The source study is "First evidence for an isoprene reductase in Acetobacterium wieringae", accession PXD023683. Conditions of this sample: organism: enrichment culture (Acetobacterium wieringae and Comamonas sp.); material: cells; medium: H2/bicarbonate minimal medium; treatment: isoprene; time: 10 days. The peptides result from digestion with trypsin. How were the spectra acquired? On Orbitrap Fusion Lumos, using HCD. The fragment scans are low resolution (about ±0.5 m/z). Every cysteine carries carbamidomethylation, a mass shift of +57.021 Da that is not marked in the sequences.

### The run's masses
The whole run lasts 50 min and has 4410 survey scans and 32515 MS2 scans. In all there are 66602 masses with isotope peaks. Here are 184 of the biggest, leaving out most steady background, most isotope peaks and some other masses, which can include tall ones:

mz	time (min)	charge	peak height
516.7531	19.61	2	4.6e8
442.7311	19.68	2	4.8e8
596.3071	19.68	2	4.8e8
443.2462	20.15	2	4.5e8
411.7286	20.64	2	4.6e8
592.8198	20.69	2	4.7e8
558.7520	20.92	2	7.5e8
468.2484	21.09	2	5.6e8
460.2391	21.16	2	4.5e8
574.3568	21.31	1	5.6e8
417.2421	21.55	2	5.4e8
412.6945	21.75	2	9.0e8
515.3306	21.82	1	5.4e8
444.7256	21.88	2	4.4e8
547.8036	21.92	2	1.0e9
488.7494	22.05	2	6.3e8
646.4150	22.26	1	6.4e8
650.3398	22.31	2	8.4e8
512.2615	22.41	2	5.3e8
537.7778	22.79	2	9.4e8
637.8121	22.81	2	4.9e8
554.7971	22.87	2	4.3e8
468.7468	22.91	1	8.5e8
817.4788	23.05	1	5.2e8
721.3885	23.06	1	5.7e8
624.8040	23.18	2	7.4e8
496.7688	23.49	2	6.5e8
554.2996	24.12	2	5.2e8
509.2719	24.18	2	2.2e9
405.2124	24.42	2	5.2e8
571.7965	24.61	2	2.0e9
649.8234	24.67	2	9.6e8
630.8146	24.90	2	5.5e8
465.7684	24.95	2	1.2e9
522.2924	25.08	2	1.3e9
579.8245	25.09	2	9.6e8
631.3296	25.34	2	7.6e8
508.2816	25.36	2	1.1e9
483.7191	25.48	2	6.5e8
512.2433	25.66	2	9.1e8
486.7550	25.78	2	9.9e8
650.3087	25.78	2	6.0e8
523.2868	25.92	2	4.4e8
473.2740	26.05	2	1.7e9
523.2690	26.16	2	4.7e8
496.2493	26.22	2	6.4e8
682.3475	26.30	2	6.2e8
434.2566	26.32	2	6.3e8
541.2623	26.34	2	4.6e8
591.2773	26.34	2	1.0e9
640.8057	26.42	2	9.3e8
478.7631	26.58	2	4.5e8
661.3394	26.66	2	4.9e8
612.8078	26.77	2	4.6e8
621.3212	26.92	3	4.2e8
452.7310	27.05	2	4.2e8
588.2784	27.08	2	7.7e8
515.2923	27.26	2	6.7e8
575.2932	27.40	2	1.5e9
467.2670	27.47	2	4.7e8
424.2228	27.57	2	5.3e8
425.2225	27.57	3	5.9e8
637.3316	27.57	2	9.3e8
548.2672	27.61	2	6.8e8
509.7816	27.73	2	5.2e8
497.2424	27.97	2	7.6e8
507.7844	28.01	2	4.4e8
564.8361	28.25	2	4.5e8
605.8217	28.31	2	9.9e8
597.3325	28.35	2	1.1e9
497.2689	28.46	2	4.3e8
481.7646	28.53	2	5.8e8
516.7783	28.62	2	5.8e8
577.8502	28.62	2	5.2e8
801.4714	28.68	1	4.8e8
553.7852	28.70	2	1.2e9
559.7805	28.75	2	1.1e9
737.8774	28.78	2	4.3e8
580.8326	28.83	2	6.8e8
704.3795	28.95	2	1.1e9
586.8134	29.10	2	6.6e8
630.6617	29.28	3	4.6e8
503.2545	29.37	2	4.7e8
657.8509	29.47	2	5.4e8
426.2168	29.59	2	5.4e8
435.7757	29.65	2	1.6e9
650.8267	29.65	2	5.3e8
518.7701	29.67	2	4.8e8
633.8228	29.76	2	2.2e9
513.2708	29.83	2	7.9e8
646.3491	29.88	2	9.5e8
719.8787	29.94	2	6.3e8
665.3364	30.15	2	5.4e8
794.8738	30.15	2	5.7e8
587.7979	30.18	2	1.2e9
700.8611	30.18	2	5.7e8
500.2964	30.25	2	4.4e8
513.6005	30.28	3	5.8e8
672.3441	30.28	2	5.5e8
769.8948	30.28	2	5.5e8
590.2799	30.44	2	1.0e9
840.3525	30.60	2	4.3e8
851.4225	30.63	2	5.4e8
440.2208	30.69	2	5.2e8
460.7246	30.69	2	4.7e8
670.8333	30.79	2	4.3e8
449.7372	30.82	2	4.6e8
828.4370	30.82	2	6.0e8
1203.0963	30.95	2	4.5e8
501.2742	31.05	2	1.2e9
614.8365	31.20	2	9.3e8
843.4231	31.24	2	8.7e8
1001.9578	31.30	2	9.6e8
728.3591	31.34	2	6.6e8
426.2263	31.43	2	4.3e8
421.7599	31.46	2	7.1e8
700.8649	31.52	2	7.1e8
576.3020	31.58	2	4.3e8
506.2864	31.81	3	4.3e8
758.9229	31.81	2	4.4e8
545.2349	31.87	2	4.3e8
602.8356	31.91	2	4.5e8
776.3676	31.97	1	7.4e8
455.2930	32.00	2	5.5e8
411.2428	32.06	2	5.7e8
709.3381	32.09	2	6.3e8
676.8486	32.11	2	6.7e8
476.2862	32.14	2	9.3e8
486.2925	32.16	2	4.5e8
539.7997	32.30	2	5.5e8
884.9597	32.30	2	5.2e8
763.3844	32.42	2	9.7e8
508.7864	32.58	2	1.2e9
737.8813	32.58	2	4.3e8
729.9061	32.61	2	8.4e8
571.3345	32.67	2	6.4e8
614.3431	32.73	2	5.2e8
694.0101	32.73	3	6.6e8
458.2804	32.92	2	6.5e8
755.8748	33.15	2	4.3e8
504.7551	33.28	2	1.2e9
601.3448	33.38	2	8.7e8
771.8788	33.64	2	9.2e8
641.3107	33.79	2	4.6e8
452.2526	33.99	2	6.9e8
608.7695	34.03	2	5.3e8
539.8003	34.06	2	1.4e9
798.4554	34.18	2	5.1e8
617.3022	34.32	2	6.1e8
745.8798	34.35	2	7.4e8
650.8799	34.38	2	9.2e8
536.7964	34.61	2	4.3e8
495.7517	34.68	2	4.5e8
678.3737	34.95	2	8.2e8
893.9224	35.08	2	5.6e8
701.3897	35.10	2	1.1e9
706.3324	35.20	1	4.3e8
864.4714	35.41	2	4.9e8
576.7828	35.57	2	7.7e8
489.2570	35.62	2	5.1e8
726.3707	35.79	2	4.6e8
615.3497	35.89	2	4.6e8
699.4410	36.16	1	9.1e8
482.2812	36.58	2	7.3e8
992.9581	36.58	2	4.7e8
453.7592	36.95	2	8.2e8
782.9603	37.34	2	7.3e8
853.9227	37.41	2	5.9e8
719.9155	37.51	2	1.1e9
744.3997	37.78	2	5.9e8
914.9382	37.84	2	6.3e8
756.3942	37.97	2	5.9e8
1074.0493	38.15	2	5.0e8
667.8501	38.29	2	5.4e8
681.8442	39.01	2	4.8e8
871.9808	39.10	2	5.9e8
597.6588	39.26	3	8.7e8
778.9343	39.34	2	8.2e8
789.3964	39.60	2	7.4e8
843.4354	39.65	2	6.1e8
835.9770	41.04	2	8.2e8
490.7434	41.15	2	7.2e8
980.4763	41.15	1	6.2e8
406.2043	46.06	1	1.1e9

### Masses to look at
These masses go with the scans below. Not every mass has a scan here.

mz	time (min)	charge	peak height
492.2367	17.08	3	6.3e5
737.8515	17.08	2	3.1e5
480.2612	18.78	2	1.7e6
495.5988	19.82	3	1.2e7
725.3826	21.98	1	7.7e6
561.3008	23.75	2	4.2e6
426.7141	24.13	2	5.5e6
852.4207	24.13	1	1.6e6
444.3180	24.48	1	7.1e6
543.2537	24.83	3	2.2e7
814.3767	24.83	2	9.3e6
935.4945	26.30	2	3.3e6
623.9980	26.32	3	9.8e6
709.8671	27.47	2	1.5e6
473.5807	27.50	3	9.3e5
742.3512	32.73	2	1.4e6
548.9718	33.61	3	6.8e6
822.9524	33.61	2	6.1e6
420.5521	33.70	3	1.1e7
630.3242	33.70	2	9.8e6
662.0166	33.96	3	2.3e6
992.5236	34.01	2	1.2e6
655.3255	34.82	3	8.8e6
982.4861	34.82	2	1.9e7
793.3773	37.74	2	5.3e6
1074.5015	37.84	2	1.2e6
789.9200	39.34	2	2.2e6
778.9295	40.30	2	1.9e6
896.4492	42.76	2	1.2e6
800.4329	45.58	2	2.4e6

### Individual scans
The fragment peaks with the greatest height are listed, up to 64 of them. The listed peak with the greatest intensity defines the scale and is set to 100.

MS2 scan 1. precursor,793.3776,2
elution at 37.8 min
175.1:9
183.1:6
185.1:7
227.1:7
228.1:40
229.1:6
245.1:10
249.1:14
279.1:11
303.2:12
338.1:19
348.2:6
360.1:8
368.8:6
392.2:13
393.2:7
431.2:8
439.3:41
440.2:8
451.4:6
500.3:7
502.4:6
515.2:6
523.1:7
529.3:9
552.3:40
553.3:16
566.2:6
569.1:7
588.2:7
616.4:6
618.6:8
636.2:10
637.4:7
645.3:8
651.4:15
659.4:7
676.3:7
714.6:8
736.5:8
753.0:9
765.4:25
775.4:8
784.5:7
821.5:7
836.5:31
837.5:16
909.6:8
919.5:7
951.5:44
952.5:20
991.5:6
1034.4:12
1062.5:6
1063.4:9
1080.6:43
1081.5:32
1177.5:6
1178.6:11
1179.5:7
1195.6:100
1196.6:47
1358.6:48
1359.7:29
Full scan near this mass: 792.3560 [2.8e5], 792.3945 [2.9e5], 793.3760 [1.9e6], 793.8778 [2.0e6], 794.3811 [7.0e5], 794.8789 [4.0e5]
Identified fragments: 175.1 -> y1 +R | 338.1 -> y2 +Y | 439.3 -> y3 +T | 552.3 -> y4 +L | 651.4 -> y5 +V | 765.4 -> y6 +N | 836.5 -> y7 +A | 951.5 -> y8 +D | 1080.6 -> y9 +E | 1195.6 -> y10 +D | 1358.6 -> y11 +Y | 736.5 -> y12^2 +L | 228.1 -> b2 +[Carbamyl]-AL | 1034.4 -> b9 | 1062.5 -> y9-H2O | 1063.4 -> y9-NH3 | 1177.5 -> y10-H2O | 1178.6 -> y10-NH3 | 784.5 -> parent-H2O^2 | 440.2 -> y3 isotope | 553.3 -> y4 isotope | 837.5 -> y7 isotope | 952.5 -> y8 isotope | 1081.5 -> y9 isotope | 1179.5 -> y10-NH3 isotope | 1196.6 -> y10 isotope | 1359.7 -> y11 isotope
Peptide: [Carbamyl]-ALYDEDANVLTYR
Reliability: 80%

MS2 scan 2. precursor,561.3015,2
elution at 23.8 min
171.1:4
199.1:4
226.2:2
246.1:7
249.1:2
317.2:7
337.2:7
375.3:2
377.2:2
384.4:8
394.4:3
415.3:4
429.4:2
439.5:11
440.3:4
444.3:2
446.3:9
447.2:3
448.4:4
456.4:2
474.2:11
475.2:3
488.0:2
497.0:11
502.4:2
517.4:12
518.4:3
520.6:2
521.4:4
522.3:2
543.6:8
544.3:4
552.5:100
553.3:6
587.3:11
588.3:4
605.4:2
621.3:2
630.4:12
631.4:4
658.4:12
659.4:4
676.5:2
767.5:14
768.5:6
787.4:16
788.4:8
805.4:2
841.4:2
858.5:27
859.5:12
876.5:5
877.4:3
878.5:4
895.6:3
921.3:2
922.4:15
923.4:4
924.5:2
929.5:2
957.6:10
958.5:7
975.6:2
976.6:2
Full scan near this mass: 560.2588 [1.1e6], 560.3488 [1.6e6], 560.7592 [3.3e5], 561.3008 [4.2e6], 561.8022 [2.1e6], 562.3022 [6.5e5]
Identified fragments: 246.1 -> y2 +VK | 317.2 -> y3 +A | 446.3 -> y4 +E | 517.4 -> y5 +A | 630.4 -> y6 +L | 767.5 -> y7 +H | 384.4 -> y7^2 | 895.6 -> y8 +Q | 448.4 -> y8^2 | 497.0 -> y9^2 +P | 605.4 -> b5 | 676.5 -> b6 +A | 805.4 -> b7 +E | 876.5 -> b8 +A | 878.5 -> y8-NH3 | 439.5 -> y8-H2O^2 | 337.2 -> b3-H2O | 474.2 -> b4-H2O | 587.3 -> b5-H2O | 658.4 -> b6-H2O | 787.4 -> b7-H2O | 858.5 -> b8-H2O | 957.6 -> b9-H2O | 199.1 -> a2 | 552.5 -> parent-H2O^2 | 447.2 -> y4 isotope | 518.4 -> y5 isotope | 631.4 -> y6 isotope | 768.5 -> y7 isotope | 859.5 -> b8-H2O isotope
Peptide: EPQHLAEAVK
Reliability: 99%

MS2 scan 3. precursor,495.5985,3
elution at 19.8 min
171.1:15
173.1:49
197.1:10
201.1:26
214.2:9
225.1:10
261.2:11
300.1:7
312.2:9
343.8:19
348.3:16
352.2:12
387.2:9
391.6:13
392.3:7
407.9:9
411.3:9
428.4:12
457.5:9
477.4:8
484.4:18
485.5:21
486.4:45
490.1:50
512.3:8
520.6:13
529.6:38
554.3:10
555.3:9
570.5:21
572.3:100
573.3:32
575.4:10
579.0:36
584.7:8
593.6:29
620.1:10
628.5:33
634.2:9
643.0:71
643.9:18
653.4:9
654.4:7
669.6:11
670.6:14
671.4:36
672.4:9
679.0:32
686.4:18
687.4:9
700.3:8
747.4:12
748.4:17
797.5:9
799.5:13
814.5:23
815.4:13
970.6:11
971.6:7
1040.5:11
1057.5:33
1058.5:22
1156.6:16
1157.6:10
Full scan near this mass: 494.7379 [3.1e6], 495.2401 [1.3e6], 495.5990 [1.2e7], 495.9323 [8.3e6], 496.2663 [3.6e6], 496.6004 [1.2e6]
Identified fragments: 261.2 -> y2 +NK | 348.3 -> y3 +S | 572.3 -> y5 +SH | 671.4 -> y6 +V | 799.5 -> y7 +Q | 970.6 -> y9 +GN | 1057.5 -> y10 +S | 529.6 -> y10^2 | 1156.6 -> y11 +V | 579.0 -> y11^2 | 628.5 -> y12^2 +V | 679.0 -> y13^2 +T | 428.4 -> b4 | 686.4 -> b7 +SGN | 343.8 -> b7^2 | 814.5 -> b8 +Q | 407.9 -> b8^2 | 653.4 -> y6-H2O | 312.2 -> b3-NH3 | 411.3 -> b4-NH3 | 457.5 -> y8^2 or b9^2 | 554.3 -> y5-H2O or b6-H2O | 573.3 -> y5 isotope | 672.4 -> y6 isotope | 687.4 -> b7 isotope | 815.4 -> b8 isotope | 971.6 -> y9 isotope | 1058.5 -> y10 isotope | 1157.6 -> y11 isotope
Peptide: KTVVSGNQVSHSNK
Reliability: 99%

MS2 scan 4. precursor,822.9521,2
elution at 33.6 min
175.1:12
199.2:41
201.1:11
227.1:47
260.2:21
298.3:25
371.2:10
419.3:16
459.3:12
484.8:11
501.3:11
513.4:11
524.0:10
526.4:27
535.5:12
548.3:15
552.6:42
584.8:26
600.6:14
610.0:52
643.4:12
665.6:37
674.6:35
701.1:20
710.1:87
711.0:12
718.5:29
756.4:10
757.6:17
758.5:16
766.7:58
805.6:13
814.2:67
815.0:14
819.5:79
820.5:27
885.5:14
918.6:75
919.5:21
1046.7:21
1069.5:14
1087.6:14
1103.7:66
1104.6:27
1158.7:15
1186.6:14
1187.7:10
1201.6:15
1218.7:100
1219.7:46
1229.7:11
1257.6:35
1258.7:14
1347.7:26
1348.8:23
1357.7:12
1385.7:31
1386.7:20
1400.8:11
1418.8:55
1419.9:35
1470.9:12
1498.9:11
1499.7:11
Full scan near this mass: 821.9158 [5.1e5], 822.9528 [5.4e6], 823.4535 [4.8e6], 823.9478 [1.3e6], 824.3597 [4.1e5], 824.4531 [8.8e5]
Identified fragments: 175.1 -> y1 +R | 419.3 -> y3 +LM | 548.3 -> y4 +E | 718.5 -> y6 +GI | 819.5 -> y7 +T | 918.6 -> y8 +V | 1046.7 -> y9 +K | 524.0 -> y9^2 | 1103.7 -> y10 +G | 552.6 -> y10^2 | 1218.7 -> y11 +N[Deamidated] | 610.0 -> y11^2 | 1347.7 -> y12 +E | 674.6 -> y12^2 | 1418.8 -> y13 +A | 710.1 -> y13^2 | 766.7 -> y14^2 +L | 227.1 -> b2 +IL | 298.3 -> b3 +A | 1470.9 -> b14 | 643.4 -> y5-H2O | 1201.6 -> y11-NH3 | 1400.8 -> y13-H2O | 757.6 -> y14-H2O^2 | 199.2 -> a2 | 814.2 -> parent-H2O^2 | 820.5 -> y7 isotope | 919.5 -> y8 isotope | 1104.6 -> y10 isotope | 1219.7 -> y11 isotope | 1348.8 -> y12 isotope | 1419.9 -> y13 isotope
Peptide: ILAEN[Deamidated]GKVTGIELMR
Reliability: 95%

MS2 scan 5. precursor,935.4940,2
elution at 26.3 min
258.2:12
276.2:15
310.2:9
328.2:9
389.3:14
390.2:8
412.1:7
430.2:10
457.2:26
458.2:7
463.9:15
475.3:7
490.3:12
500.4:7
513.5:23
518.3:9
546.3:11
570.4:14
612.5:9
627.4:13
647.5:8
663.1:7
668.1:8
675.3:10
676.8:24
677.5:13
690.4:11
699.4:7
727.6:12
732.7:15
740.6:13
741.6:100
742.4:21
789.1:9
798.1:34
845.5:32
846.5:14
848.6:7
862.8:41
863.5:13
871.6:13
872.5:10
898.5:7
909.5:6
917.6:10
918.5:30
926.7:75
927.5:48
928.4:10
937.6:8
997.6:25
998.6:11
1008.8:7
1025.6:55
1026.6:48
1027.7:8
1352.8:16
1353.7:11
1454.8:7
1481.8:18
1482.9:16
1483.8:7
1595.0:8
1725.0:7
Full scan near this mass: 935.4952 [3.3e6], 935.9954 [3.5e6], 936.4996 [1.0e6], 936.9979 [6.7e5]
Identified fragments: 276.2 -> y2 +EK | 389.3 -> y3 +L | 518.3 -> y4 +E | 647.5 -> y5 +E | 845.5 -> y7 +PT | 490.3 -> b4 | 627.4 -> b5 +H | 740.6 -> b6 +L | 1025.6 -> b9 +GEV | 513.5 -> b9^2 | 612.5 -> b11^2 +PT | 1352.8 -> b12 +E | 1481.8 -> b13 +E | 741.6 -> b13^2 | 1595.0 -> b14 +L | 798.1 -> b14^2 | 862.8 -> b15^2 +E | 258.2 -> y2-H2O | 500.4 -> y4-H2O | 848.6 -> y15-H2O^2 | 909.5 -> b8-NH3 | 898.5 -> a8 | 997.6 -> a9 | 463.9 -> b8^2 or y8-H2O^2 | 926.7 -> parent-H2O^2 | 846.5 -> y7 isotope | 1353.7 -> b12 isotope | 1482.9 -> b13 isotope
Peptide: RPVHHLGEVPTEELEK
Reliability: 99%

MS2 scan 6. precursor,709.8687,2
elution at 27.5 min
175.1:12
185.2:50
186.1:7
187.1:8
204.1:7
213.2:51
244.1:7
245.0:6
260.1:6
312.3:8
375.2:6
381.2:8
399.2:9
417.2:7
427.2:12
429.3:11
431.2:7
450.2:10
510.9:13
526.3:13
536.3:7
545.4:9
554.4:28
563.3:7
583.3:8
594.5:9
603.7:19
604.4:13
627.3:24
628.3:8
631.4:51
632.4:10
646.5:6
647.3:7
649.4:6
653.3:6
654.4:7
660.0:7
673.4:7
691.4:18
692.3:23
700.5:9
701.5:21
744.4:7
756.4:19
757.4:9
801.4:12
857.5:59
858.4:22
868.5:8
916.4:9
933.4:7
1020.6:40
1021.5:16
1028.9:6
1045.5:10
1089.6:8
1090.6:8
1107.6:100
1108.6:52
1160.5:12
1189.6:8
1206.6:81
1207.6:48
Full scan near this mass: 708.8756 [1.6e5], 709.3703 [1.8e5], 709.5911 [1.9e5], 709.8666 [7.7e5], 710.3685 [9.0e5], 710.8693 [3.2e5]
Identified fragments: 175.1 -> y1 +R | 427.2 -> y3 +HD | 526.3 -> y4 +V | 627.3 -> y5 +T | 756.4 -> y6 +E | 857.5 -> y7 +T | 429.3 -> y7^2 | 1020.6 -> y8 +Y | 510.9 -> y8^2 | 1107.6 -> y9 +S | 554.4 -> y9^2 | 1206.6 -> y10 +V | 653.3 -> y11^2 +V | 213.2 -> b2 +IV | 312.3 -> b3 +V | 399.2 -> b4 +S | 1089.6 -> y9-H2O | 1189.6 -> y10-NH3 | 381.2 -> b4-H2O | 185.2 -> a2 | 628.3 -> y5 isotope | 757.4 -> y6 isotope | 858.4 -> y7 isotope | 1021.5 -> y8 isotope | 1108.6 -> y9 isotope | 1207.6 -> y10 isotope
Peptide: IVVSYTETVHDR
Reliability: 99%

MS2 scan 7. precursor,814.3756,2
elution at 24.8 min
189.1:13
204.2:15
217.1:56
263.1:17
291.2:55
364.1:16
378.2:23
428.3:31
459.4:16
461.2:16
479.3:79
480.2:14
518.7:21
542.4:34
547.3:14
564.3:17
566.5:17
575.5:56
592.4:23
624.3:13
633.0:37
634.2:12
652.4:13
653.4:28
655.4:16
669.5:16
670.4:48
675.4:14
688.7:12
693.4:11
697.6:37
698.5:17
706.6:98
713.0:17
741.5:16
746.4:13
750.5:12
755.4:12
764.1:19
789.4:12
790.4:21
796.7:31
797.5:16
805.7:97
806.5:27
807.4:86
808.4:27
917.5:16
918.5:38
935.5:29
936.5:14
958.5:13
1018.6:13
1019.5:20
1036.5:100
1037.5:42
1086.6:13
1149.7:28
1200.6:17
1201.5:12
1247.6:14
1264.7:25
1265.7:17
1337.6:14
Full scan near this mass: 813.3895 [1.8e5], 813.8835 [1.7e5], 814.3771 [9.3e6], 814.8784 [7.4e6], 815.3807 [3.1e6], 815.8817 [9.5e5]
Identified fragments: 204.2 -> y2 +GK | 291.2 -> y3 +S | 428.3 -> y4 +H | 542.4 -> y5 +N | 670.4 -> y6 +Q | 807.4 -> y7 +H | 935.5 -> y8 +Q | 1036.5 -> y9 +T | 1149.7 -> y10 +L | 575.5 -> y10^2 | 1264.7 -> y11 +D | 633.0 -> y11^2 | 706.6 -> y12^2 +F | 764.1 -> y13^2 +D | 217.1 -> b2 +TD | 364.1 -> b3 +F | 479.3 -> b4 +D | 592.4 -> b5 +L | 693.4 -> b6 +T | 958.5 -> b8 +QH | 1086.6 -> b9 +Q | 1200.6 -> b10 +N | 1337.6 -> b11 +H | 669.5 -> b11^2 | 713.0 -> b12^2 +S | 741.5 -> b13^2 +G | 652.4 -> y6-H2O | 653.4 -> y6-NH3 | 789.4 -> y7-H2O | 790.4 -> y7-NH3 | 917.5 -> y8-H2O | 918.5 -> y8-NH3 | 1018.6 -> y9-H2O | 1019.5 -> y9-NH3 | 1247.6 -> y11-NH3 | 461.2 -> b4-H2O | 675.4 -> b6-H2O | 189.1 -> a2 | 564.3 -> a5 | 805.7 -> parent-H2O^2 | 480.2 -> b4 isotope | 808.4 -> y7 isotope | 936.5 -> y8 isotope | 1037.5 -> y9 isotope | 1201.5 -> b10 isotope | 1265.7 -> y11 isotope
Peptide: TDFDLTQHQNHSGK
Reliability: 99%

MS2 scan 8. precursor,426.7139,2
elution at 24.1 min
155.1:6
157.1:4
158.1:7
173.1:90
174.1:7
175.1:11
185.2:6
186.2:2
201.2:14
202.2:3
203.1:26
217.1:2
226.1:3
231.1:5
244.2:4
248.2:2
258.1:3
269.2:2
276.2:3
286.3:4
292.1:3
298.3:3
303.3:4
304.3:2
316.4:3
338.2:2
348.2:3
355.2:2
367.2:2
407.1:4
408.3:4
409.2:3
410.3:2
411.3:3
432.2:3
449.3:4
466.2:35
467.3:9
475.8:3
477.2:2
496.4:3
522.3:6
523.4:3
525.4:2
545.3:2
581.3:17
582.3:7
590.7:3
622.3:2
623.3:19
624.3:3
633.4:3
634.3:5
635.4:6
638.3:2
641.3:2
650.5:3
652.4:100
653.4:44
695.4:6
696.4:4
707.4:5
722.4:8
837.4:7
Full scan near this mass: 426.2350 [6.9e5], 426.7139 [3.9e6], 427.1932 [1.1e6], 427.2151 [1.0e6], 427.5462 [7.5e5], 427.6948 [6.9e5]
Identified fragments: 175.1 -> y1 +R | 303.3 -> y2 +Q | 466.2 -> y3 +Y | 581.3 -> y4 +D | 652.4 -> y5 +A | 201.2 -> b2 +SI | 157.1 -> y1-H2O | 449.3 -> y3-NH3 | 634.3 -> y5-H2O | 173.1 -> a2 | 244.2 -> a3 | 522.3 -> a5 | 467.3 -> y3 isotope | 582.3 -> y4 isotope | 653.4 -> y5 isotope
Peptide: SIADYQR
Reliability: 85%

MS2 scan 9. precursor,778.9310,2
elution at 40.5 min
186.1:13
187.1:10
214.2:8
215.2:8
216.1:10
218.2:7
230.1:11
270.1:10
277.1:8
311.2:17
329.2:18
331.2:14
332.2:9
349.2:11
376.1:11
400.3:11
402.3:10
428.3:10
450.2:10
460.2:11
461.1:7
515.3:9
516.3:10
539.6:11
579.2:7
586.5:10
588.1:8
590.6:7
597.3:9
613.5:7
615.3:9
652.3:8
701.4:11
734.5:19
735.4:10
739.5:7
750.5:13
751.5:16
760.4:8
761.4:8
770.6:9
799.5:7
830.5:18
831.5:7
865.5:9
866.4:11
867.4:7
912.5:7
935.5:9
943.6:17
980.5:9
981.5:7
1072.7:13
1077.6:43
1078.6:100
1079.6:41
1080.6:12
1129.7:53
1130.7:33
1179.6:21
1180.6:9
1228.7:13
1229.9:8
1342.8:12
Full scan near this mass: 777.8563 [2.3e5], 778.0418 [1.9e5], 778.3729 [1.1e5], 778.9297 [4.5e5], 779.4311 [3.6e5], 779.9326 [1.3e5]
Identified fragments: 218.2 -> y2 +AK | 331.2 -> y3 +L | 402.3 -> y4 +A | 586.5 -> y6 +AL | 701.4 -> y7 +D | 830.5 -> y8 +E | 943.6 -> y9 +L | 1072.7 -> y10 +E | 1129.7 -> y11 +G | 1228.7 -> y12 +V | 1342.8 -> y13 +N | 215.2 -> b2 +IT | 329.2 -> b3 +N | 428.3 -> b4 +V | 311.2 -> b3-H2O | 597.3 -> b6-NH3 | 400.3 -> a4 | 831.5 -> y8 isotope | 1130.7 -> y11 isotope | 1229.9 -> y12 isotope
Peptide: ITNVGELEDALALAK
Reliability: 99%

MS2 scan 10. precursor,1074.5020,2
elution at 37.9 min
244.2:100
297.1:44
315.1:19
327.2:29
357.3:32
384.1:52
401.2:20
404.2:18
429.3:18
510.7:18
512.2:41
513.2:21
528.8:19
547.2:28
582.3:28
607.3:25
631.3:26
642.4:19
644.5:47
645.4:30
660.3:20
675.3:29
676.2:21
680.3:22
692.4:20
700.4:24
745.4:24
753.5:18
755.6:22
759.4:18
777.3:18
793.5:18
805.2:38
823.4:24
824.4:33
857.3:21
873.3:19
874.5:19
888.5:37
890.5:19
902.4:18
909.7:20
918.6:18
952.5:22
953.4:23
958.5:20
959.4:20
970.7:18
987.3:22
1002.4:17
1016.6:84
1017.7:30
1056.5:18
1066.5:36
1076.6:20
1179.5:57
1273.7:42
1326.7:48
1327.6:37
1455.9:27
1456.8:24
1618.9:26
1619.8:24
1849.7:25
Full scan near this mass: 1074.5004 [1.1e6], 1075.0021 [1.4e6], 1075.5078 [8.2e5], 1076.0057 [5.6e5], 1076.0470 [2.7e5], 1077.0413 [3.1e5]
Identified fragments: 244.2 -> y2 +PK | 357.3 -> y3 +I | 700.4 -> y6 +TEI | 888.5 -> y8 +GM | 1016.6 -> y10 +GA | 1179.5 -> y11 +Y | 1326.7 -> y12 +F | 1455.9 -> y13 +E | 1618.9 -> y14 +Y | 315.1 -> b3 +EGQ | 297.1 -> b3-H2O | 384.1 -> b4-H2O | 512.2 -> b5-H2O | 675.3 -> b6-H2O | 952.5 -> b8-NH3 | 1066.5 -> parent-NH3^2 | 1017.7 -> y10 isotope | 1327.6 -> y12 isotope | 1456.8 -> y13 isotope | 1619.8 -> y14 isotope
Peptide: EGQSQYEFYGAGMTEIIPK
Reliability: 99%

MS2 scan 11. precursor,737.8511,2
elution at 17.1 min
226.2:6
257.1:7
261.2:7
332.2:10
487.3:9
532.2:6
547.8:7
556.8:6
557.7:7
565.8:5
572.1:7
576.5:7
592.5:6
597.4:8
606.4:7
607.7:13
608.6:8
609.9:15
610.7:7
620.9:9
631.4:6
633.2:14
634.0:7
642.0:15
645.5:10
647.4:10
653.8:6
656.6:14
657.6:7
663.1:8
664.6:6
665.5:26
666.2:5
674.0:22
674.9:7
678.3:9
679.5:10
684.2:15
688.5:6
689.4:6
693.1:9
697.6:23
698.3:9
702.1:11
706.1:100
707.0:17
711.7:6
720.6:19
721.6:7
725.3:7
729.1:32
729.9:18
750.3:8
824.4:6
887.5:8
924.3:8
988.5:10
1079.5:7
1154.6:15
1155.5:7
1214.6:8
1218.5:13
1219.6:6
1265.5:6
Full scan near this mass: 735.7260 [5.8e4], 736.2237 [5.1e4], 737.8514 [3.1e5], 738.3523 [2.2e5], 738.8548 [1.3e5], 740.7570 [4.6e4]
Identified fragments: 261.2 -> y2 +NK | 332.2 -> y3 +A | 532.2 -> y5 +AE | 679.5 -> y6 +M[Oxidation] | 750.3 -> y7 +A | 887.5 -> y8 +H | 988.5 -> y9 +T | 1218.5 -> y11 +DD | 609.9 -> y11^2 | 674.0 -> y12^2 +K | 257.1 -> b2 +KK | 487.3 -> b4 +DD | 725.3 -> b6 +TH | 1214.6 -> b11 | 729.1 -> parent-H2O^2 | 1219.6 -> y11 isotope
Peptide: KKDDTHAM[Oxidation]AEANK
Reliability: 99%

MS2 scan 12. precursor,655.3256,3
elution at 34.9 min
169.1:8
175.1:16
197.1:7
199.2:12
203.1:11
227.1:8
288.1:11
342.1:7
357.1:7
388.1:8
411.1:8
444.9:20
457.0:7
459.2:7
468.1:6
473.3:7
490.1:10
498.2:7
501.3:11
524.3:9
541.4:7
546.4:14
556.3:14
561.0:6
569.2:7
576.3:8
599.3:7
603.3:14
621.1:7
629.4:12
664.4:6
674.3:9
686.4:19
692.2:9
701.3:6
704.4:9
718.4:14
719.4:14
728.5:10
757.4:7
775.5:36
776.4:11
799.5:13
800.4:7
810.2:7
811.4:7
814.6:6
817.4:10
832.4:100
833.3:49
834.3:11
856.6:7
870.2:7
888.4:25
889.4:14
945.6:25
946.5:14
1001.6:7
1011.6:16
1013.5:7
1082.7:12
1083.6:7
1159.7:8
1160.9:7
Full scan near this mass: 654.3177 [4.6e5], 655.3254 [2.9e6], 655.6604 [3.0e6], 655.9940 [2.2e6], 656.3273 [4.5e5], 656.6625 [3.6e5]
Identified fragments: 459.2 -> y5 | 546.4 -> y6 +S | 718.4 -> y8 +GD | 775.5 -> y9 +G | 832.4 -> y10 +G | 945.6 -> y11 +I | 473.3 -> y11^2 | 1159.7 -> y13 +TI | 203.1 -> b2 +AM | 621.1 -> b6 | 692.2 -> b7 +A | 757.4 -> y9-H2O | 603.3 -> b6-H2O | 674.3 -> b7-H2O | 888.4 -> b9-H2O | 1001.6 -> b10-H2O | 501.3 -> b10-H2O^2 | 175.1 -> a2 | 776.4 -> y9 isotope | 833.3 -> y10 isotope | 889.4 -> b9-H2O isotope | 946.5 -> y11 isotope
Peptide: AMSDSEAITIIGGGDSAAAVK
Reliability: 99%

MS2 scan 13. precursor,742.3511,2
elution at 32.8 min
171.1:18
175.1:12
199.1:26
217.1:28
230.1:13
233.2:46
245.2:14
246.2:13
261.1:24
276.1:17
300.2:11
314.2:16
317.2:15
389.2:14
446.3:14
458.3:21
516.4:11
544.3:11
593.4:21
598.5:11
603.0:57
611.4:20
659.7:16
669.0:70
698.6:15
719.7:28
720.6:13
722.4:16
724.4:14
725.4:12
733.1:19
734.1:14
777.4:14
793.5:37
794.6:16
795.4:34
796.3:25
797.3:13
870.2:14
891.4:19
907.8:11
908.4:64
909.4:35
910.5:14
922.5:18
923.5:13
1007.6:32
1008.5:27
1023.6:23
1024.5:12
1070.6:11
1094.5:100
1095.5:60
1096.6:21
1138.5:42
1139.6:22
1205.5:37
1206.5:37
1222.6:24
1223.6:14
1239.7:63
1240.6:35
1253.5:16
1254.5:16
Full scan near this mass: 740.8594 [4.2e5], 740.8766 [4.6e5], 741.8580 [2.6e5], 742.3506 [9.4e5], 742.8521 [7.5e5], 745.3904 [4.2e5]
Identified fragments: 317.2 -> y3 +AVK | 446.3 -> y4 +E | 593.4 -> y5 +F | 722.4 -> y6 +E | 793.5 -> y7 +A | 922.5 -> y8 +E | 1023.6 -> y9 +T | 1138.5 -> y10 +D | 1239.7 -> y11 +T | 669.0 -> y12^2 +P | 245.2 -> b2 +FP | 891.4 -> b8 | 300.2 -> y3-NH3 | 1222.6 -> y11-NH3 | 544.3 -> b5-H2O | 217.1 -> a2 | 794.6 -> y7 isotope | 923.5 -> y8 isotope | 1024.5 -> y9 isotope | 1139.6 -> y10 isotope | 1223.6 -> y11-NH3 isotope | 1240.6 -> y11 isotope
Peptide: FPTDTEAEFEAVK
Reliability: 99%

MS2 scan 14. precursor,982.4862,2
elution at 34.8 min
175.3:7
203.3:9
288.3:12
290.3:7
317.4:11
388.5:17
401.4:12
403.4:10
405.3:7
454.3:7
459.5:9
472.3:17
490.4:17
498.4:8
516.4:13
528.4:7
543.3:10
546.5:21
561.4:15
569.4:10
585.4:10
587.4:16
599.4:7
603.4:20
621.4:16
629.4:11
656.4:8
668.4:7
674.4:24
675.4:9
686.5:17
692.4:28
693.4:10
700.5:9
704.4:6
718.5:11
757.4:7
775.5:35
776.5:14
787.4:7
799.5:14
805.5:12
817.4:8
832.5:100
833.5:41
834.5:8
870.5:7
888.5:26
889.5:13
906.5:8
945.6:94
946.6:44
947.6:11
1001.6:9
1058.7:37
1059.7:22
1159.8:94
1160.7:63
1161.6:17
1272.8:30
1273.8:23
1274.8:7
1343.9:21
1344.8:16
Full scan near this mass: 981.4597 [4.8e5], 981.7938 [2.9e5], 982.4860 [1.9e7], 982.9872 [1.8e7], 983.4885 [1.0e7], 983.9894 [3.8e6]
The same neutral mass as scan 12, at another charge and at about the same time. The peaks in common include scan 12's b7, y5, y6, y8, y9, y10, y11 and y13.
Identified fragments: 317.4 -> y3 +AVK | 388.5 -> y4 +A | 459.5 -> y5 +A | 546.5 -> y6 +S | 718.5 -> y8 +GD | 775.5 -> y9 +G | 832.5 -> y10 +G | 945.6 -> y11 +I | 1058.7 -> y12 +I | 1159.8 -> y13 +T | 1272.8 -> y14 +I | 1343.9 -> y15 +A | 203.3 -> b2 +AM | 290.3 -> b3 +S | 405.3 -> b4 +D | 621.4 -> b6 +SE | 692.4 -> b7 +A | 805.5 -> b8 +I | 906.5 -> b9 +T | 528.4 -> y6-H2O | 700.5 -> y8-H2O | 757.4 -> y9-H2O | 603.4 -> b6-H2O | 674.4 -> b7-H2O | 787.4 -> b8-H2O | 888.5 -> b9-H2O | 1001.6 -> b10-H2O | 175.3 -> a2 | 675.4 -> b7-H2O isotope | 693.4 -> b7 isotope | 776.5 -> y9 isotope | 833.5 -> y10 isotope | 889.5 -> b9-H2O isotope | 946.6 -> y11 isotope | 1059.7 -> y12 isotope | 1160.7 -> y13 isotope | 1273.8 -> y14 isotope | 1344.8 -> y15 isotope
Peptide: AMSDSEAITIIGGGDSAAAVK
Reliability: 99%

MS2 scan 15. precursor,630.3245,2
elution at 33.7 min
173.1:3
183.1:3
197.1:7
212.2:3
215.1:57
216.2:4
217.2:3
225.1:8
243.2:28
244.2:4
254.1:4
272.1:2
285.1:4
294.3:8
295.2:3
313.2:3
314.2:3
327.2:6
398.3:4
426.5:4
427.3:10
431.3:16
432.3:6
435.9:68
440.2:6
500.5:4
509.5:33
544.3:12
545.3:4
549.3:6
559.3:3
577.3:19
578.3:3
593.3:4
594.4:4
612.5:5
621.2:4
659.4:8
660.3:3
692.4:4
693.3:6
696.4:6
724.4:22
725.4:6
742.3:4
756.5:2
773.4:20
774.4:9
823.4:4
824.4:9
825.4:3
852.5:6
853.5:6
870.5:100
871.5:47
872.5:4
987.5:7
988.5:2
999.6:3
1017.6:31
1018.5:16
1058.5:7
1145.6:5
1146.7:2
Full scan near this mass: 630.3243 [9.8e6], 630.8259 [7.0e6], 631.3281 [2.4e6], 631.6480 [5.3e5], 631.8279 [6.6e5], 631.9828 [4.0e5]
Identified fragments: 294.3 -> y2 +FK | 431.3 -> y3 +H | 544.3 -> y4 +L | 659.4 -> y5 +D | 773.4 -> y6 +N | 870.5 -> y7 +P | 435.9 -> y7^2 | 1017.6 -> y8 +F | 509.5 -> y8^2 | 243.2 -> b2 +EI | 756.5 -> y6-NH3 | 852.5 -> y7-H2O | 853.5 -> y7-NH3 | 999.6 -> y8-H2O | 225.1 -> b2-H2O | 215.1 -> a2 | 432.3 -> y3 isotope | 545.3 -> y4 isotope | 660.3 -> y5 isotope | 774.4 -> y6 isotope | 871.5 -> y7 isotope | 1018.5 -> y8 isotope
Peptide: EIFPNDLHFK
Reliability: 98%

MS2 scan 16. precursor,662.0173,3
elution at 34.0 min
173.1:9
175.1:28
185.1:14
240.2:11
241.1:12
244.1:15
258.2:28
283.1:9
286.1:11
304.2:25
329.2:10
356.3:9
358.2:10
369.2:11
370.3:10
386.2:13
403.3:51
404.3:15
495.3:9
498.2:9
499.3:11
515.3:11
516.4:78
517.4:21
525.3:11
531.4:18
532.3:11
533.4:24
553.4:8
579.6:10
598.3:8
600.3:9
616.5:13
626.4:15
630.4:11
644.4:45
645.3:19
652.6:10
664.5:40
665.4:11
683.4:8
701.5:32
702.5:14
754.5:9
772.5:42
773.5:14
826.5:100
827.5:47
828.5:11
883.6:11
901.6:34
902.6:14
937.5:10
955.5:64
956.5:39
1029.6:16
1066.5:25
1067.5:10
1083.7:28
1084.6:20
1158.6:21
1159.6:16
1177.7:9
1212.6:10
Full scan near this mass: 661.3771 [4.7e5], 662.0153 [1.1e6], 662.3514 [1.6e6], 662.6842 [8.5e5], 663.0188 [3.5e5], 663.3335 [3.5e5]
Identified fragments: 175.1 -> y1 +R | 304.2 -> y2 +E | 403.3 -> y3 +V | 516.4 -> y4 +L | 826.5 -> y6 +YF | 955.5 -> y7 +E | 1083.7 -> y8 +Q | 1212.6 -> y9 +E | 329.2 -> b3 +KVT | 531.4 -> b5 +TT | 644.4 -> b6 +I | 701.5 -> b7 +G | 772.5 -> b8 +A | 901.6 -> b9 +E | 1029.6 -> b10 +Q | 515.3 -> b10^2 | 1158.6 -> b11 +E | 386.2 -> y3-NH3 | 499.3 -> y4-NH3 | 937.5 -> y7-H2O | 1066.5 -> y8-NH3 | 533.4 -> y8-H2O^2 | 754.5 -> b8-H2O | 652.6 -> b12-H2O^2 | 404.3 -> y3 isotope | 517.4 -> y4 isotope | 645.3 -> b6 isotope | 702.5 -> b7 isotope | 773.5 -> b8 isotope | 827.5 -> y6 isotope | 902.6 -> b9 isotope | 956.5 -> y7 isotope | 1067.5 -> y8-NH3 isotope | 1084.6 -> y8 isotope | 1159.6 -> b11 isotope
Peptide: KVTTTIGAEQEYFLVER
Reliability: 99%

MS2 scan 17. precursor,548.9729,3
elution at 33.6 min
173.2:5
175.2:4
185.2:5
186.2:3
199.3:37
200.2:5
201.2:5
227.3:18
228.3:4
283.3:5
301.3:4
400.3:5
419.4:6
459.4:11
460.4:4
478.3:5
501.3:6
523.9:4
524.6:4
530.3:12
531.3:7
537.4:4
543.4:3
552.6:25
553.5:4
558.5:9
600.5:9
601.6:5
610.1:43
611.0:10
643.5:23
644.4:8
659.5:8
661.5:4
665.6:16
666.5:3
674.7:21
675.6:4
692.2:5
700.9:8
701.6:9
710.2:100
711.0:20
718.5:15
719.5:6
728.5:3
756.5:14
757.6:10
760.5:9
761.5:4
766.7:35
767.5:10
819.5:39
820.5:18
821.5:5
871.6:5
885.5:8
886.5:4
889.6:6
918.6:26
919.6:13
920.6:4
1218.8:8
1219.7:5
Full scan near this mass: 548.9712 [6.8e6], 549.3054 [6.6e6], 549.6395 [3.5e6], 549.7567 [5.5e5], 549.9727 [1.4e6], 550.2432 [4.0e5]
The same neutral mass as scan 4, at another charge and at about the same time. Shared peaks include scan 4's y8, y9^2, y10^2, y11, y11^2, y12^2, y13^2 and y14^2.
Identified fragments: 175.2 -> y1 +R | 419.4 -> y3 +LM | 661.5 -> y5 +IE | 718.5 -> y6 +G | 819.5 -> y7 +T | 918.6 -> y8 +V | 523.9 -> y9^2 +K | 552.6 -> y10^2 +G | 1218.8 -> y11 +N[Deamidated] | 610.1 -> y11^2 | 674.7 -> y12^2 +E | 710.2 -> y13^2 +A | 766.7 -> y14^2 +L | 227.3 -> b2 +IL | 530.3 -> y4-H2O | 643.5 -> y5-H2O | 665.6 -> y12-H2O^2 | 199.3 -> a2 | 644.4 -> y5-H2O isotope | 719.5 -> y6 isotope | 820.5 -> y7 isotope | 919.6 -> y8 isotope | 1219.7 -> y11 isotope
Peptide: ILAEN[Deamidated]GKVTGIELMR
Reliability: 95%

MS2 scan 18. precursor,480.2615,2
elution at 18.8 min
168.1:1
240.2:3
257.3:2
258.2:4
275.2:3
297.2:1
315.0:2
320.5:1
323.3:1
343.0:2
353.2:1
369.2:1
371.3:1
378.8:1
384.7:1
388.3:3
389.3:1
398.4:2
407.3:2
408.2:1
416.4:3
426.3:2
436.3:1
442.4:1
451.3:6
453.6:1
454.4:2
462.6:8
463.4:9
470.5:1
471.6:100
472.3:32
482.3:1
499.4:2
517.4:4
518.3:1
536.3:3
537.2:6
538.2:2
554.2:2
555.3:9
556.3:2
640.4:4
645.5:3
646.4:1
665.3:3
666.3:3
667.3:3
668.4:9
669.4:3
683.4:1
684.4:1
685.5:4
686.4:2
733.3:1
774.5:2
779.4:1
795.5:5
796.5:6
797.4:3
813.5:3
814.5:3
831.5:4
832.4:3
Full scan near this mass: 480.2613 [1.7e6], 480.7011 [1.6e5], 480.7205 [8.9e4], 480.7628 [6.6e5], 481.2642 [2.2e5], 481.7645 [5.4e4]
Identified fragments: 275.2 -> y2 +QK | 388.3 -> y3 +I | 517.4 -> y4 +E | 645.5 -> y5 +K | 831.5 -> y7 +GE | 416.4 -> y7^2 | 685.5 -> b6 | 257.3 -> y2-H2O | 258.2 -> y2-NH3 | 814.5 -> y7-NH3 | 426.3 -> b4-NH3 | 555.3 -> b5-NH3 | 667.3 -> b6-H2O | 668.4 -> b6-NH3 | 795.5 -> b7-H2O | 796.5 -> b7-NH3 | 471.6 -> parent-H2O^2 | 518.3 -> y4 isotope | 556.3 -> b5-NH3 isotope | 646.4 -> y5 isotope | 669.4 -> b6-NH3 isotope | 686.4 -> b6 isotope | 797.4 -> b7-NH3 isotope
Peptide: QGEKEIQK
Reliability: 99%

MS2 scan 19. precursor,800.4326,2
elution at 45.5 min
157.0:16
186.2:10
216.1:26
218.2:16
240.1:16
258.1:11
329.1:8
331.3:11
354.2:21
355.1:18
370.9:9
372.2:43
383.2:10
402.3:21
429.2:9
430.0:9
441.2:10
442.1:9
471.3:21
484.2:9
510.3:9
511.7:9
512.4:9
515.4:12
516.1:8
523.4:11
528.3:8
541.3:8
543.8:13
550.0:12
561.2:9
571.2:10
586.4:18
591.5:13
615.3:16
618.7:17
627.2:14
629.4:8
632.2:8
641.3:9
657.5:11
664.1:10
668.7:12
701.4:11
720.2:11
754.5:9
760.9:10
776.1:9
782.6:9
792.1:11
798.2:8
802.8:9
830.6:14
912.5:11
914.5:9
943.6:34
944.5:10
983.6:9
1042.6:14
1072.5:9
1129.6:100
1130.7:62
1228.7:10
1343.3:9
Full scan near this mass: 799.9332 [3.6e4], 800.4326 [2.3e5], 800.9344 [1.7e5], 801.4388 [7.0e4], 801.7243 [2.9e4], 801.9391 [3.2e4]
Compared with scan 9, the neutral mass is about 43.00 Da heavier. Recurring here: that scan's y4, y6, y7, y8, y9, y10, y11 and y12. Moved by the same mass: scan 9's b2 to 258.1, b3 to 372.2, b4 to 471.3.
Identified fragments: 218.2 -> y2 +AK | 331.3 -> y3 +L | 402.3 -> y4 +A | 515.4 -> y5 +L | 586.4 -> y6 +A | 701.4 -> y7 +D | 830.6 -> y8 +E | 943.6 -> y9 +L | 1072.5 -> y10 +E | 1129.6 -> y11 +G | 1228.7 -> y12 +V | 157.0 -> b1 +[Carbamyl]-I | 258.1 -> b2 +T | 372.2 -> b3 +N | 471.3 -> b4 +V | 528.3 -> b5 +G | 240.1 -> b2-H2O | 354.2 -> b3-H2O | 510.3 -> b5-H2O | 629.4 -> a6 | 944.5 -> y9 isotope | 1130.7 -> y11 isotope
Peptide: [Carbamyl]-ITNVGELEDALALAK
Reliability: 85%

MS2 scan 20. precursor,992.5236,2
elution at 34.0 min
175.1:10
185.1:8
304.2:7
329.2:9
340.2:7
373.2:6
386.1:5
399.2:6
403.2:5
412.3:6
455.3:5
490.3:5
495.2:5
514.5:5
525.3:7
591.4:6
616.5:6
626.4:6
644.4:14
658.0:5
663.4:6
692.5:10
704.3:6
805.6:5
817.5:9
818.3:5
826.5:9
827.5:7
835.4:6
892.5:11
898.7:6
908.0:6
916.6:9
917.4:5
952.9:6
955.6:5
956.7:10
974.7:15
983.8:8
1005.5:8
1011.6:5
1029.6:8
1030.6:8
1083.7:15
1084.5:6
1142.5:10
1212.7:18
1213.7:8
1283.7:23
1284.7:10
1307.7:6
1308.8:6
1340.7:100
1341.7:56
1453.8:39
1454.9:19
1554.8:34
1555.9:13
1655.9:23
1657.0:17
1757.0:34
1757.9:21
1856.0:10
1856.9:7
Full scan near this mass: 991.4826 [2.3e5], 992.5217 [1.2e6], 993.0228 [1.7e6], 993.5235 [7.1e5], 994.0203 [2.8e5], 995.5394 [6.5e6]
Same neutral mass as scan 16, at another charge and at about the same time. The peaks in common include that scan's b10, y1, y2, y3, y6, y7, y8 and y9.
Identified fragments: 175.1 -> y1 +R | 304.2 -> y2 +E | 403.2 -> y3 +V | 663.4 -> y5 +FL | 826.5 -> y6 +Y | 955.6 -> y7 +E | 1083.7 -> y8 +Q | 1212.7 -> y9 +E | 1283.7 -> y10 +A | 1340.7 -> y11 +G | 1453.8 -> y12 +I | 1554.8 -> y13 +T | 1655.9 -> y14 +T | 1757.0 -> y15 +T | 1856.0 -> y16 +V | 329.2 -> b3 +KVT | 644.4 -> b6 +TTI | 1029.6 -> b10 | 412.3 -> b4-H2O | 626.4 -> b6-H2O | 1011.6 -> b10-H2O | 616.5 -> a6 | 983.8 -> parent-H2O^2 | 1084.5 -> y8 isotope | 1213.7 -> y9 isotope | 1284.7 -> y10 isotope | 1341.7 -> y11 isotope | 1454.9 -> y12 isotope | 1555.9 -> y13 isotope | 1657.0 -> y14 isotope | 1757.9 -> y15 isotope | 1856.9 -> y16 isotope
Peptide: KVTTTIGAEQEYFLVER
Reliability: 99%

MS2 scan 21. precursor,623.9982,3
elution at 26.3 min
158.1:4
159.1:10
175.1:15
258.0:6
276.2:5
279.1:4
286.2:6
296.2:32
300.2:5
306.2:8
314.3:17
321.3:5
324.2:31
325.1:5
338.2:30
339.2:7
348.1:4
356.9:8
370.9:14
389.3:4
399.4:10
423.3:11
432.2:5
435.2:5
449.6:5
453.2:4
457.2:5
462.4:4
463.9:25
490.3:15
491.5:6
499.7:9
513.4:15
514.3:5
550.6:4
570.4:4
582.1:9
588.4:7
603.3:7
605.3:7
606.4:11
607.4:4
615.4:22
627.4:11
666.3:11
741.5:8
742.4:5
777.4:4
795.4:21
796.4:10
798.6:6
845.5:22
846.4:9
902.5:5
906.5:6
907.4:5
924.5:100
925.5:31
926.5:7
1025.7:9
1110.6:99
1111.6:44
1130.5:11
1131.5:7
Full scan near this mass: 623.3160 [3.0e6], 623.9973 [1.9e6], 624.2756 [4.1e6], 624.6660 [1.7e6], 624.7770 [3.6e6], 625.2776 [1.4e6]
Same neutral mass as scan 5, in a different charge state and at about the same time. Recurring here: that scan's b4, b5, b9, b9^2, b13^2, y2, y3 and y7.
Identified fragments: 276.2 -> y2 +EK | 389.3 -> y3 +L | 324.2 -> y5^2 +EE | 845.5 -> y7 +PT | 423.3 -> y7^2 | 1130.5 -> y10 +GEV | 490.3 -> b4 | 627.4 -> b5 +H | 314.3 -> b5^2 | 370.9 -> b6^2 +L | 399.4 -> b7^2 +G | 1025.7 -> b9 +EV | 513.4 -> b9^2 | 741.5 -> b13^2 | 463.9 -> b8^2 or y8-H2O^2 | 491.5 -> b4 isotope | 846.4 -> y7 isotope | 1131.5 -> y10 isotope
Peptide: RPVHHLGEVPTEELEK
Reliability: 99%

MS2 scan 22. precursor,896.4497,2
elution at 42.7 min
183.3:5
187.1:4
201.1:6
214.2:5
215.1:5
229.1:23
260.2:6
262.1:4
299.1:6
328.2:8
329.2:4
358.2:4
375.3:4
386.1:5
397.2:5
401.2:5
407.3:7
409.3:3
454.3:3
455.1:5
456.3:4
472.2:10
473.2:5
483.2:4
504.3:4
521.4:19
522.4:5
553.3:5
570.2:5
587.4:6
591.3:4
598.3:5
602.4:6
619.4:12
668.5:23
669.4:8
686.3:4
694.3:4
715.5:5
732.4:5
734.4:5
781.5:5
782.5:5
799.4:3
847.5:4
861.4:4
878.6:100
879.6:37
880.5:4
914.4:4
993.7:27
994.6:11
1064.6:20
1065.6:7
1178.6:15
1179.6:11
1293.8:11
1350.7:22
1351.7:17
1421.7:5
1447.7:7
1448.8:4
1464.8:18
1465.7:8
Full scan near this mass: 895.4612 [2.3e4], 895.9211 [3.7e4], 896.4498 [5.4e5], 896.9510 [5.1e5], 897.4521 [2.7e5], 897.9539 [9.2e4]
Identified fragments: 260.2 -> y2 +LK | 407.3 -> y3 +F | 521.4 -> y4 +N | 668.5 -> y5 +F | 878.6 -> y7 +PL | 993.7 -> y8 +D | 1064.6 -> y9 +A | 1178.6 -> y10 +N | 1293.8 -> y11 +D | 1350.7 -> y12 +G | 1464.8 -> y13 +N | 229.1 -> b2 +ID | 328.2 -> b3 +V | 799.4 -> b8 | 914.4 -> b9 +D | 504.3 -> y4-NH3 | 861.4 -> y7-NH3 | 1447.7 -> y13-NH3 | 201.1 -> a2 | 522.4 -> y4 isotope | 669.4 -> y5 isotope | 879.6 -> y7 isotope | 994.6 -> y8 isotope | 1065.6 -> y9 isotope | 1179.6 -> y10 isotope | 1351.7 -> y12 isotope | 1448.8 -> y13-NH3 isotope | 1465.7 -> y13 isotope
Peptide: IDVNGDNADPLFNFLK
Reliability: 99%

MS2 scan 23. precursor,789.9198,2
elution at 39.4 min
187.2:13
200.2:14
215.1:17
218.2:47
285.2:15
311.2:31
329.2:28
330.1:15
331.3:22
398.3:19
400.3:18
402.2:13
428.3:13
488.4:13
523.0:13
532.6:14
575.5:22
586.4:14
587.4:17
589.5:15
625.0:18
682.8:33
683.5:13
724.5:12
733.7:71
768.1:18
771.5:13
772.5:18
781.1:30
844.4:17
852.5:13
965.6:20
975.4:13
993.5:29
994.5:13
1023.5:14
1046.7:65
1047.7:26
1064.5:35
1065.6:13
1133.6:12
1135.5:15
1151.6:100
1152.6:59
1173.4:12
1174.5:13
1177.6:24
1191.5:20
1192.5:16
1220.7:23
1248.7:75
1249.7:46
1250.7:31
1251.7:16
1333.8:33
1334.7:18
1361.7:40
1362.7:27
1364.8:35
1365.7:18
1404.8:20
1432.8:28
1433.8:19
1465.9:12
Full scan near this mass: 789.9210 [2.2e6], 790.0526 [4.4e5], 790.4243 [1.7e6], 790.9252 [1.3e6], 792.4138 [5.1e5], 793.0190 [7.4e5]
Compared with scan 9, the neutral mass is about 21.98 Da heavier. The peaks in common include that scan's b2, b3, b4, y2, y3, y4 and y6. Moved by the same mass: scan 9's y8 to 852.5, y9 to 965.6, y11 to 1151.6, y12 to 1250.7, y13 to 1364.8.
Identified fragments: 218.2 -> y2 +AK | 331.3 -> y3 +L | 402.2 -> y4 +A | 586.4 -> y6 +AL | 852.5 -> y8 +ED[Cation:Na] | 965.6 -> y9 +L | 1151.6 -> y11 +GE | 1250.7 -> y12 +V | 1364.8 -> y13 +N | 682.8 -> y13^2 | 1465.9 -> y14 +T | 733.7 -> y14^2 | 215.1 -> b2 +IT | 329.2 -> b3 +N | 428.3 -> b4 +V | 993.5 -> b9 | 1064.5 -> b10 +A | 1177.6 -> b11 +L | 1248.7 -> b12 +A | 1361.7 -> b13 +L | 1432.8 -> b14 +A | 200.2 -> y2-H2O | 1133.6 -> y11-H2O | 311.2 -> b3-H2O | 975.4 -> b9-H2O | 187.2 -> a2 | 400.3 -> a4 | 1220.7 -> a12 | 1404.8 -> a14 | 781.1 -> parent-H2O^2 | 994.5 -> b9 isotope | 1065.6 -> b10 isotope | 1152.6 -> y11 isotope | 1249.7 -> b12 isotope | 1251.7 -> y12 isotope | 1362.7 -> b13 isotope | 1365.7 -> y13 isotope | 1433.8 -> b14 isotope
Peptide: ITNVGELEDALALAK with a sodium ion in place of a proton (+21.982 Da); the site is not settled
Reliability: 90%

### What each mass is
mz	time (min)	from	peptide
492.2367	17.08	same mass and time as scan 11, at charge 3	KKDDTHAM[Oxidation]AEANK
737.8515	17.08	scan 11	KKDDTHAM[Oxidation]AEANK
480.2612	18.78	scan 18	QGEKEIQK
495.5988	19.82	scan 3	KTVVSGNQVSHSNK
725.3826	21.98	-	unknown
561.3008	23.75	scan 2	EPQHLAEAVK
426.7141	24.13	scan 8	SIADYQR
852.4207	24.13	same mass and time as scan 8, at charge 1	SIADYQR
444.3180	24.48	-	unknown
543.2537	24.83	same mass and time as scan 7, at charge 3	TDFDLTQHQNHSGK
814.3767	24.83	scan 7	TDFDLTQHQNHSGK
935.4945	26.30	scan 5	RPVHHLGEVPTEELEK
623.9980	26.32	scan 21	RPVHHLGEVPTEELEK
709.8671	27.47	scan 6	IVVSYTETVHDR
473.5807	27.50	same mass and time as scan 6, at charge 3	IVVSYTETVHDR
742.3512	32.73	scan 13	FPTDTEAEFEAVK
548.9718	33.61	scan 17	ILAEN[Deamidated]GKVTGIELMR
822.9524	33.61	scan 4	ILAEN[Deamidated]GKVTGIELMR
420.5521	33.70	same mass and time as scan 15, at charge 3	EIFPNDLHFK
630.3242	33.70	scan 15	EIFPNDLHFK
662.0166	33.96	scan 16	KVTTTIGAEQEYFLVER
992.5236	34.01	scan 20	KVTTTIGAEQEYFLVER
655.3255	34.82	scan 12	AMSDSEAITIIGGGDSAAAVK
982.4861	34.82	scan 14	AMSDSEAITIIGGGDSAAAVK
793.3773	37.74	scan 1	[Carbamyl]-ALYDEDANVLTYR (uncertain)
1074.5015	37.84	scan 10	EGQSQYEFYGAGMTEIIPK
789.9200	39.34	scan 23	ITNVGELEDALALAK and a sodium ion in place of a proton (+21.982 Da), position not fixed by the fragments
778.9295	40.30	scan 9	ITNVGELEDALALAK
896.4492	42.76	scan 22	IDVNGDNADPLFNFLK
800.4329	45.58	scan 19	[Carbamyl]-ITNVGELEDALALAK